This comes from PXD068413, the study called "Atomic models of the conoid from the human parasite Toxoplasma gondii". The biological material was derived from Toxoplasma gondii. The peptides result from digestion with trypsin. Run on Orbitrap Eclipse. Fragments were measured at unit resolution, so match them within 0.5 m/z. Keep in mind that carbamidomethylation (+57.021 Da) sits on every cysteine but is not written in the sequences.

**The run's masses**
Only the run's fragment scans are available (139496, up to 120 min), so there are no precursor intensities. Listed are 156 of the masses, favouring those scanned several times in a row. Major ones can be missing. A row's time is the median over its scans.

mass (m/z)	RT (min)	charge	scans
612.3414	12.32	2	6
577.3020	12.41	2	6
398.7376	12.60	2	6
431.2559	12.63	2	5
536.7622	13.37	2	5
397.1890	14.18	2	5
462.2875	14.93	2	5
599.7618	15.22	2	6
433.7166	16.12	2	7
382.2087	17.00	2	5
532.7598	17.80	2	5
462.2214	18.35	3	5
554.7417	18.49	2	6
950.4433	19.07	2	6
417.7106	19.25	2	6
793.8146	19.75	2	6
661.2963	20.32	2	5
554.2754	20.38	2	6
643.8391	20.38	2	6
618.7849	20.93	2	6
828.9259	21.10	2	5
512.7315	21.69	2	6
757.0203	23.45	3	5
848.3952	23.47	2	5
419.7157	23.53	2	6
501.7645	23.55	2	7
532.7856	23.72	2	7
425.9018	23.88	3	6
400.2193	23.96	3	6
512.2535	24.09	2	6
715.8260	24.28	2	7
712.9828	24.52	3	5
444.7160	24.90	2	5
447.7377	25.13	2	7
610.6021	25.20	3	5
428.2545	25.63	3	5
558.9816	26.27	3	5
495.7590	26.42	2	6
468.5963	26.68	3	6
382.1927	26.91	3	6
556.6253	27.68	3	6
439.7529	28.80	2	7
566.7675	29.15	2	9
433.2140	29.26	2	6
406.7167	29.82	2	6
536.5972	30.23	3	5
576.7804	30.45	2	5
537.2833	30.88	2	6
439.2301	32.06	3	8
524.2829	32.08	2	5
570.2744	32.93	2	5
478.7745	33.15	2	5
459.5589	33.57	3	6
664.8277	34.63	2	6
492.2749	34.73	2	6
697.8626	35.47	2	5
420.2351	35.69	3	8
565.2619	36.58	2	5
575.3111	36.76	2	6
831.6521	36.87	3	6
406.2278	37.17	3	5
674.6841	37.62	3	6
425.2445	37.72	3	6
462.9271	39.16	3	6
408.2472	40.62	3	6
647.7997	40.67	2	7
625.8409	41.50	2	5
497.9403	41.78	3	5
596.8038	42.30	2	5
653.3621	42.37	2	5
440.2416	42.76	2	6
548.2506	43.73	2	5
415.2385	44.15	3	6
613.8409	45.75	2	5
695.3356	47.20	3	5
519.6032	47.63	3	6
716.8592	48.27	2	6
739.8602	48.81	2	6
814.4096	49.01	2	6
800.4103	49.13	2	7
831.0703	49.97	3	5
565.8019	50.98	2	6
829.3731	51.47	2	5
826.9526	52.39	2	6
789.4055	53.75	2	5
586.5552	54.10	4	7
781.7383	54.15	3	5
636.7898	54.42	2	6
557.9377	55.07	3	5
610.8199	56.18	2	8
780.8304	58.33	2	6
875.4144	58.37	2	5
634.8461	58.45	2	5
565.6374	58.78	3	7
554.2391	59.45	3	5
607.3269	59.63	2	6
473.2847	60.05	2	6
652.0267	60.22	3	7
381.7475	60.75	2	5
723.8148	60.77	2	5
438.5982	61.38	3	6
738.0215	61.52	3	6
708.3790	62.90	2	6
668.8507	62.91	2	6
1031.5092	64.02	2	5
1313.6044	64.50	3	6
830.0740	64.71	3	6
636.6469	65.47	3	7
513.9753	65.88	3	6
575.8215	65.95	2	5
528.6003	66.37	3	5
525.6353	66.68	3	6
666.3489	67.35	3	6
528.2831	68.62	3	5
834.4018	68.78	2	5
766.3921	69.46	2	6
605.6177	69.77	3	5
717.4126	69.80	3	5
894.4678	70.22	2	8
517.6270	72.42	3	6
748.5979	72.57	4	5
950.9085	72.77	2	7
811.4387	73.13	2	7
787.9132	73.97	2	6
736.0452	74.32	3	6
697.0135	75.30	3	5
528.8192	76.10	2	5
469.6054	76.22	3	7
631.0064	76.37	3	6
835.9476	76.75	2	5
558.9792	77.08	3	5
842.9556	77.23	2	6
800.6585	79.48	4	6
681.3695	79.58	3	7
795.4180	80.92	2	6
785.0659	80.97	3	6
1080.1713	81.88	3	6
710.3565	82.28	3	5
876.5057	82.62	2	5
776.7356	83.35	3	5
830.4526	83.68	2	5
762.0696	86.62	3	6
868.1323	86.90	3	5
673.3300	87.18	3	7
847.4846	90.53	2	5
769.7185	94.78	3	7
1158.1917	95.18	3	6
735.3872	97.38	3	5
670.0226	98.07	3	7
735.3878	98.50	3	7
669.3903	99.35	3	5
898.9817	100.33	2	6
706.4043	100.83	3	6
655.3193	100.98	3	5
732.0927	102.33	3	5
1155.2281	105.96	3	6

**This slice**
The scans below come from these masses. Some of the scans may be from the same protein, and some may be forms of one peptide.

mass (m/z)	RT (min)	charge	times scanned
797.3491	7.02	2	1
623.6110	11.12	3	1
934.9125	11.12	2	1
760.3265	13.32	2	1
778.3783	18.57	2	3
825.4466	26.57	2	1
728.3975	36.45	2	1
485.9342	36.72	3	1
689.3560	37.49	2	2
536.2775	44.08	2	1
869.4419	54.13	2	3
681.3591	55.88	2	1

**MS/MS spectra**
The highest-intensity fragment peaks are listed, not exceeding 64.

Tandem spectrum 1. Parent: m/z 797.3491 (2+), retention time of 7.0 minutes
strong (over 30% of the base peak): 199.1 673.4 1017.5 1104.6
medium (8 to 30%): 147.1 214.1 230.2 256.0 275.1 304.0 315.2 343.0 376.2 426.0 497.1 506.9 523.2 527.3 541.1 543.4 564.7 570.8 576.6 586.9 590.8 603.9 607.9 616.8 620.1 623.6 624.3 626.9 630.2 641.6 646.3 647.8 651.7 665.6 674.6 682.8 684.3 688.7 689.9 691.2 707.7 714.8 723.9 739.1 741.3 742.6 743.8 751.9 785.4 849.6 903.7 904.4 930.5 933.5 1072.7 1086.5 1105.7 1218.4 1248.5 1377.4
Putative peptide: ESGSESSEQPEATQK (almost certain)
Fragment annotation: y1 at 147.1, b2-H2O at 199.1, b3-H2O at 256.0, y2 at 275.1, b4-H2O at 343.0, y3 at 376.2, b7-H2O at 646.3, y6 at 673.4, b9-NH3 at 904.4, y8 at 930.5, y9 at 1017.5, y10 at 1104.6, y10 isotope at 1105.7, b12 at 1218.4

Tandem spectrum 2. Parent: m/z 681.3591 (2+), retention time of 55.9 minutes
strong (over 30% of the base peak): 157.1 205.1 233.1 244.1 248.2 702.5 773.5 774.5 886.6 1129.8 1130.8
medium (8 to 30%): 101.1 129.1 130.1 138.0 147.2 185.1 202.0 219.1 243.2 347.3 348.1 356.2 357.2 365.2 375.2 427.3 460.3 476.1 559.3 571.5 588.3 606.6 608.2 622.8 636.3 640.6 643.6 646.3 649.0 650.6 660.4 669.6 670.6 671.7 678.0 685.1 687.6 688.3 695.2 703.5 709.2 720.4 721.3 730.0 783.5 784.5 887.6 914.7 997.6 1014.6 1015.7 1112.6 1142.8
Putative peptide: TMDQLANQLVTK (almost certain)
Fragment annotation: y1-H2O at 129.1, y1-NH3 at 130.1, y1 at 147.2, a2 at 205.1, b2 at 233.1, y2 at 248.2, y3 at 347.3, y4 at 460.3, b4 at 476.1, y5-NH3 or b5-H2O at 571.5, y5 at 588.3, b6 at 660.4, y6 at 702.5, y6 isotope at 703.5, y7 at 773.5, y8 at 886.6, y8 isotope at 887.6, b9-H2O or y9-NH3 at 997.6, y9 at 1014.6, b9 at 1015.7, y10-NH3 at 1112.6, y10 at 1129.8, y10 isotope at 1130.8

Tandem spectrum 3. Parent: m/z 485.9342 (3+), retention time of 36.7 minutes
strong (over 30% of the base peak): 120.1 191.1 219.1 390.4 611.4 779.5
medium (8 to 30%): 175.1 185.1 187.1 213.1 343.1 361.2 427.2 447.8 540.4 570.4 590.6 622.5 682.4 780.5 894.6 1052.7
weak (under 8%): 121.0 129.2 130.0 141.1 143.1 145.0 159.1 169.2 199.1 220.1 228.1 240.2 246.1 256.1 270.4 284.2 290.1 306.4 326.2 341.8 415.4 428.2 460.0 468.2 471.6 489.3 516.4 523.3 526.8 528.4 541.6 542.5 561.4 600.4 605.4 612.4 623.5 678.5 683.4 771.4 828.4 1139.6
Putative peptide: VIPDLM[+15.9949]KDGPQVK (highly likely)
Fragment annotation: y1-H2O at 129.2, a2 at 185.1, b2 at 213.1, y2-H2O at 228.1, y2 at 246.1, b6^2+ at 343.1, y8^2+ at 460.0, y9^2+ at 516.4, y5 at 528.4, y11^2+ at 622.5, y7 at 771.4

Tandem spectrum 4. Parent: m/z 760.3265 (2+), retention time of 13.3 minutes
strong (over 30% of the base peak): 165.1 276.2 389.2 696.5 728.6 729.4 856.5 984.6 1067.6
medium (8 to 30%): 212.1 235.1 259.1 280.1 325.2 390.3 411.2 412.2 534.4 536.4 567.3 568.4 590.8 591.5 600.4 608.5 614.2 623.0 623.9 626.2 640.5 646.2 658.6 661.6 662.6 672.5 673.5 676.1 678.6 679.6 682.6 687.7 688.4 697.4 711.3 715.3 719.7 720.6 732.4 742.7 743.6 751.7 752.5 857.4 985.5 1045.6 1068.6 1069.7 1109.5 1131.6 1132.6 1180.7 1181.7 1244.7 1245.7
Putative peptide: M[+15.9949]QLM[+15.9949]QCERPHAS (almost certain)
Fragment annotation: b2-NH3 at 259.1, b2 at 276.2, b3 at 389.2, b3 isotope at 390.3, y4 at 411.2, y4 isotope at 412.2, b4 at 536.4, y5 at 567.3, y5 isotope at 568.4, y10^2+ at 623.0, b10^2+ at 672.5, y6 at 696.5, y6 isotope at 697.4, prec-H2O^2+ at 751.7, y7 at 856.5, y7 isotope at 857.4, y8 at 984.6, y8 isotope at 985.5, b8 at 1109.5, y9 at 1131.6, y9 isotope at 1132.6, y10 at 1244.7, y10 isotope at 1245.7

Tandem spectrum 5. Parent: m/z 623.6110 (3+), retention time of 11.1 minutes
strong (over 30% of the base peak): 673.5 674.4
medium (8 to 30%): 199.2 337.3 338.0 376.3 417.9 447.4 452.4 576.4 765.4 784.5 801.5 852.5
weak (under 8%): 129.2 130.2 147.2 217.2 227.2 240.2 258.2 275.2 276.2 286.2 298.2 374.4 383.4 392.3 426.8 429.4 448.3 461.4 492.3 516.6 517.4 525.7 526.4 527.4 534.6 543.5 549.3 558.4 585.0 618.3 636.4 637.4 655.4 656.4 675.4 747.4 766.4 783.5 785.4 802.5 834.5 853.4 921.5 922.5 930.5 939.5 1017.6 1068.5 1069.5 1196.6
Compared with scan 1, the neutral mass is about 275.13 Da heavier. Recurring here: that scan's y1, y2, y3, y6, y8 and y9.
Putative peptide: M[+15.9949]KESGSESSEQPEATQK (almost certain)
Fragment annotation: y1-H2O at 129.2, y1 at 147.2, y2 at 275.2, y6^2+ at 337.3, y3 at 376.3, b7^2+ at 383.4, b8-H2O^2+ at 417.9, b8^2+ at 426.8, y4-H2O at 429.4, y4 at 447.4, y4 isotope at 448.3, b4 at 492.3, b5 at 549.3, y5-H2O at 558.4, y5 at 576.4, b6-H2O at 618.3, b6 at 636.4, b6 isotope at 637.4, y6-H2O at 655.4, y6 at 673.5, y6 isotope at 674.4, b7 at 765.4, b7 isotope at 766.4, y7-H2O at 783.5, y7-NH3 at 784.5, y7-NH3 isotope at 785.4, y7 at 801.5, y7 isotope at 802.5, b8-H2O at 834.5, b8 at 852.5, b8 isotope at 853.4, b9-H2O at 921.5, y8 at 930.5, b9 at 939.5, y9 at 1017.6, b10 at 1068.5, b10 isotope at 1069.5, b11 at 1196.6

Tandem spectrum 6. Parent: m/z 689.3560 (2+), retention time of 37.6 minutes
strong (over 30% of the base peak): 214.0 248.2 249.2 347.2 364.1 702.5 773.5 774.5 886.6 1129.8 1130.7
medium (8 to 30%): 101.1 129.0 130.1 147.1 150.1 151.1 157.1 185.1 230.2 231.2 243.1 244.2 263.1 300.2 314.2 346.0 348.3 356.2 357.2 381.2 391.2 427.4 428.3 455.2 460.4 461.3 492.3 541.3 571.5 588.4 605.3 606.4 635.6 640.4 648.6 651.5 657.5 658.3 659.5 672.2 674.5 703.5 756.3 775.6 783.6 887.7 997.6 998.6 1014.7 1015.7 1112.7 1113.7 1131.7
Against scan 2, this peptide measures about 15.99 Da heavier. Shared peaks include that scan's y3, y4, y5, y6, y7, y8, y9 and y10. Moved by the same mass: scan 2's b4 to 492.3.
Putative peptide: TM[+15.9949]DQLANQLVTK (almost certain)
Fragment annotation: y1 at 147.1, y2-H2O at 230.2, y2-NH3 or b2-H2O at 231.2, y2 at 248.2, y3 at 347.2, b3 at 364.1, y4 at 460.4, y4 isotope at 461.3, b4 at 492.3, y5-NH3 at 571.5, y5 at 588.4, b5 at 605.3, b5 isotope at 606.4, y6 at 702.5, y6 isotope at 703.5, y7 at 773.5, y7 isotope at 774.5, y8 at 886.6, y8 isotope at 887.7, y9-NH3 at 997.6, y9-NH3 isotope at 998.6, y9 at 1014.7, y9 isotope at 1015.7, y10 at 1129.8

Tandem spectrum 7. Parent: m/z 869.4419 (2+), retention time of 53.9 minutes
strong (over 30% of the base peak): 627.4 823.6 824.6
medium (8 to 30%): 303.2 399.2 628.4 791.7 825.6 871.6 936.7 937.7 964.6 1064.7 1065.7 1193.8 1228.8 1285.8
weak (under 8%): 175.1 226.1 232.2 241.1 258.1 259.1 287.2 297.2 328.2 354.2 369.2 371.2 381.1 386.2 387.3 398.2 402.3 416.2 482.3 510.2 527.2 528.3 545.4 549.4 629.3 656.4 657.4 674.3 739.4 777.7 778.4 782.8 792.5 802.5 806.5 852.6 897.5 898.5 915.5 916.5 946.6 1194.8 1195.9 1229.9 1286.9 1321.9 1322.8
Putative peptide: EESAQEQLPVPQVAGR (almost certain)
Fragment annotation: y1 at 175.1, y2 at 232.2, b2-H2O at 241.1, y3 at 303.2, b3-H2O at 328.2, b4-H2O at 399.2, y4 at 402.3, b5-H2O at 527.2, b5 at 545.4, y6 at 627.4, y6 isotope at 628.4, b6-H2O at 656.4, b6 at 674.3, b7 at 802.5, y8-NH3 at 806.5, y8 at 823.6, y8 isotope at 824.6, b8-H2O at 897.5, b8 at 915.5, b8 isotope at 916.5, y9 at 936.7, y10 at 1064.7, y11 at 1193.8, y11 isotope at 1194.8, y12 at 1321.9, y12 isotope at 1322.8

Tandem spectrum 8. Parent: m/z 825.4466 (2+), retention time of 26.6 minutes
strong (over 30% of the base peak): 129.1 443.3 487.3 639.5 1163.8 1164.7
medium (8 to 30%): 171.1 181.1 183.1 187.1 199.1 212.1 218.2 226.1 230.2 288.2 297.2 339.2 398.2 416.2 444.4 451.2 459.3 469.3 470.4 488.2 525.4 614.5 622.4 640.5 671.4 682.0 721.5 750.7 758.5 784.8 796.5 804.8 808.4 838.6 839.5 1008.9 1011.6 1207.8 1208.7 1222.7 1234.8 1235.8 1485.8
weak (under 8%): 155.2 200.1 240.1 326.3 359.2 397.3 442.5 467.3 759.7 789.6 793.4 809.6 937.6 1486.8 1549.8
Putative peptide: DATKAPEVAQPVPQAK (almost certain)
Fragment annotation: y1-H2O at 129.1, b2 at 187.1, y2 at 218.2, b3 at 288.2, b4-H2O at 398.2, b4 at 416.2, b9^2+ at 442.5, y4 at 443.3, y4 isotope at 444.4, a5 at 459.3, b5-H2O at 469.3, b5 at 487.3, b5 isotope at 488.2, y5-NH3 at 525.4, y6-NH3 at 622.4, y6 at 639.5, y6 isotope at 640.5, y13^2+ at 682.0, y8 at 838.6, y9 at 937.6, b10 at 1011.6, y11 at 1163.8, y11 isotope at 1164.7, b12 at 1207.8, b12 isotope at 1208.7, y12 at 1234.8, y12 isotope at 1235.8, b15-H2O at 1485.8

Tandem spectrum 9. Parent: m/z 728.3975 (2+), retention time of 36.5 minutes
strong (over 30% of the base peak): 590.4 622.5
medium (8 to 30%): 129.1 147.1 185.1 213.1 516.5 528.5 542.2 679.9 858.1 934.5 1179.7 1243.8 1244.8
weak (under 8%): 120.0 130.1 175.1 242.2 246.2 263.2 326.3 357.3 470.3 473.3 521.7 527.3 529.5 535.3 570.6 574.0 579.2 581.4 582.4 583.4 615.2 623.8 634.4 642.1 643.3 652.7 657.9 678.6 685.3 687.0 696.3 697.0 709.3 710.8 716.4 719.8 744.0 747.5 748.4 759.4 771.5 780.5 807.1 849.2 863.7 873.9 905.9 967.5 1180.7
The same neutral mass as scan 3, in a different charge state and at about the same time. Shared peaks include that scan's b2, y2, y5, y7, y9^2+ and y11^2+.
Putative peptide: VIPDLM[+15.9949]KDGPQVK (almost certain)
Fragment annotation: y1-H2O at 129.1, y1 at 147.1, a2 at 185.1, b2 at 213.1, y2 at 246.2, y3-NH3 at 357.3, y9^2+ at 516.5, y5 at 528.5, b10^2+ at 542.2, y10^2+ at 574.0, y11^2+ at 622.5, b6 at 685.3, y7 at 771.5, b9-H2O at 967.5, y11 at 1243.8, y11 isotope at 1244.8

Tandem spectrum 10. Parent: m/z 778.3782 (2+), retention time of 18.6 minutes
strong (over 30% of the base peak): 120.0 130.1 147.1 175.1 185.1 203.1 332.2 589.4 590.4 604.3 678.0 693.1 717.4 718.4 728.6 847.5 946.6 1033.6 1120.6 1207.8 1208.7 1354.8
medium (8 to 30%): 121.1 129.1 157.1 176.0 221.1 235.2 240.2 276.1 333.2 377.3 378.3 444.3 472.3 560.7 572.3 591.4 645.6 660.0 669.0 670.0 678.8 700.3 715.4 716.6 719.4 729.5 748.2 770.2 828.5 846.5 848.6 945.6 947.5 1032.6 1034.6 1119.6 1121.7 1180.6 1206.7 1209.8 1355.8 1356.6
Putative peptide: TTFSSSVEKPDTEK (almost certain)
Fragment annotation: Imm-F at 120.0, y1-H2O at 129.1, y1-NH3 at 130.1, y1 at 147.1, a2 at 175.1, b2-H2O at 185.1, b2 at 203.1, y2 at 276.1, b3-H2O at 332.2, y3 at 377.3, y5-NH3 at 572.3, y5 at 589.4, y6-NH3 at 700.3, y6 at 717.4, y7-H2O at 828.5, y7 at 846.5, y8 at 945.6, y9 at 1032.6, y10 at 1119.6, y11 at 1206.7

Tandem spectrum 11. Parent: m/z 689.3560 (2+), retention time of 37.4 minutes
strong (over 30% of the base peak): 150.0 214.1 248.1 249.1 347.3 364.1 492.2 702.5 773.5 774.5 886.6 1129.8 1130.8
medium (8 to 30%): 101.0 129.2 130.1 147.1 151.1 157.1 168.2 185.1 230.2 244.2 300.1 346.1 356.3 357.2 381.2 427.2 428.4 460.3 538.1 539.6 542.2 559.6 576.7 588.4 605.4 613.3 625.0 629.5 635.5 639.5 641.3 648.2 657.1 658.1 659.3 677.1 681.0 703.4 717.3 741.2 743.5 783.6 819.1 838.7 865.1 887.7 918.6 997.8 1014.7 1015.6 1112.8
Same precursor as scan 6 and at about the same time. Shared peaks include scan 6's y3, y4, y5, y6, y7, y8, y9 and y10.
Putative peptide: TM[+15.9949]DQLANQLVTK (almost certain)
Fragment annotation: y1-H2O at 129.2, y1 at 147.1, y2-H2O at 230.2, y2 at 248.1, b3-H2O at 346.1, y3 at 347.3, b3 at 364.1, y4 at 460.3, b4 at 492.2, y5 at 588.4, b5 at 605.4, y6 at 702.5, y6 isotope at 703.4, y7 at 773.5, y7 isotope at 774.5, y8 at 886.6, y8 isotope at 887.7, b8 at 918.6, y9 at 1014.7, y9 isotope at 1015.6, y10 at 1129.8, y10 isotope at 1130.8

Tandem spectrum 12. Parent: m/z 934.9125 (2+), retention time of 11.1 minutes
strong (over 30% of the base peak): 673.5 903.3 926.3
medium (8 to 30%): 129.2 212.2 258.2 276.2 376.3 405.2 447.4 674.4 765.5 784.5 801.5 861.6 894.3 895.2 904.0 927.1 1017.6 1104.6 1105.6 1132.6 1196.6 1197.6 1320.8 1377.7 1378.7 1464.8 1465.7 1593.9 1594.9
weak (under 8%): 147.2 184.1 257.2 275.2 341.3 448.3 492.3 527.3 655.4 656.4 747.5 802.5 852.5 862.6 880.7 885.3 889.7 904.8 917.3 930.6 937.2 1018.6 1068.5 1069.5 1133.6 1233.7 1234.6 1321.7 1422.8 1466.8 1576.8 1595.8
The same neutral mass as scan 5, in a different charge state and at about the same time. Recurring here: that scan's y1, y2, y3, y4, y6, y7, y8 and y9.
Putative peptide: M[+15.9949]KESGSESSEQPEATQK (almost certain)
Fragment annotation: y1-H2O at 129.2, y1 at 147.2, y2-H2O at 257.2, b2-H2O or y2-NH3 at 258.2, y2 at 275.2, b2 at 276.2, y3 at 376.3, b3 at 405.2, y4 at 447.4, y4 isotope at 448.3, b4 at 492.3, y6-H2O at 655.4, y6-NH3 at 656.4, y6 at 673.5, y6 isotope at 674.4, b7-H2O at 747.5, b7 at 765.5, y7-NH3 at 784.5, y7 at 801.5, y7 isotope at 802.5, y16^2+ at 861.6, prec-H2O^2+ at 926.3, y8 at 930.6, y9 at 1017.6, y9 isotope at 1018.6, b10 at 1068.5, b10 isotope at 1069.5, y10 at 1104.6, y10 isotope at 1105.6, b11 at 1196.6, b11 isotope at 1197.6, y11 at 1233.7, y11 isotope at 1234.6, y12 at 1320.8, y12 isotope at 1321.7, y13 at 1377.7, y13 isotope at 1378.7, b13 at 1422.8, y14 at 1464.8, y14 isotope at 1465.7, y15 at 1593.9, b15 at 1594.9, b15 isotope at 1595.8

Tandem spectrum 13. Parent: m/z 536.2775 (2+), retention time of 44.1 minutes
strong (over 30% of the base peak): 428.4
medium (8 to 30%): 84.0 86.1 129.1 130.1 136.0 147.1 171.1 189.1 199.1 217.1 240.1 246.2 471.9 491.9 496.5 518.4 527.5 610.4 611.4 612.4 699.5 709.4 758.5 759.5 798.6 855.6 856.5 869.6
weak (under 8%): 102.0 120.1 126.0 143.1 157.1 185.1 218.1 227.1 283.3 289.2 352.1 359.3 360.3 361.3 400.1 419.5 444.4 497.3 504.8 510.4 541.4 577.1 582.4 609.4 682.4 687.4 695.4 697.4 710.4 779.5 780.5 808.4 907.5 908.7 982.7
Putative peptide: ESPFDHLVK (almost certain)
Fragment annotation: Imm-L/I at 86.1, a1 at 102.0, Imm-F at 120.1, y1 at 147.1, a2 at 189.1, b2-H2O at 199.1, b2 at 217.1, y2 at 246.2, y3 at 359.3, y7^2+ at 428.4, y8^2+ at 471.9, y4 at 496.5, prec-H2O^2+ at 527.5, y5 at 611.4, b6-H2O at 695.4, y6 at 758.5, y6 isotope at 759.5, b7-H2O at 808.4, y7 at 855.6, y7 isotope at 856.5, b8-H2O at 907.5

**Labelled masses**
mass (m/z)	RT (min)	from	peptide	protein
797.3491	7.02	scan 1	ESGSESSEQPEATQK	Alpha-galactosidase (A0A7J6KDS8)
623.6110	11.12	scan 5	M[+15.9949]KESGSESSEQPEATQK	Alpha-galactosidase (A0A7J6KDS8)
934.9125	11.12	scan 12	M[+15.9949]KESGSESSEQPEATQK	Alpha-galactosidase (A0A7J6KDS8)
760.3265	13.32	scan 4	M[+15.9949]QLM[+15.9949]QCERPHAS	Alpha-galactosidase (A0A7J6KDS8)
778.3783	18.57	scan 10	TTFSSSVEKPDTEK	Alpha-galactosidase (A0A7J6KDS8)
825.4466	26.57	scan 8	DATKAPEVAQPVPQAK	Alpha-galactosidase (A0A7J6KDS8)
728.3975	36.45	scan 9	VIPDLM[+15.9949]KDGPQVK	Alpha-galactosidase (A0A7J6KDS8)
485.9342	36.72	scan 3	VIPDLM[+15.9949]KDGPQVK	Alpha-galactosidase (A0A7J6KDS8)
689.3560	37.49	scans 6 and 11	TM[+15.9949]DQLANQLVTK	Alpha-galactosidase (A0A7J6KDS8)
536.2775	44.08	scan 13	ESPFDHLVK	Alpha-galactosidase (A0A7J6KDS8)
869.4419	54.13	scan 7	EESAQEQLPVPQVAGR	Alpha-galactosidase (A0A7J6KDS8)
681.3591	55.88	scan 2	TMDQLANQLVTK	Alpha-galactosidase (A0A7J6KDS8)

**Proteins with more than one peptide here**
- Scans 1, 2, 3, 4, 5, 6, 7, 8, 9, 10, 11, 12 and 13: 9 peptides of Alpha-galactosidase (TGRH88_003420, A0A7J6KDS8). These scans cover residues 493-508, 572-605, 611-626, 642-655, 675-691 and 736-747 of its 747 residues.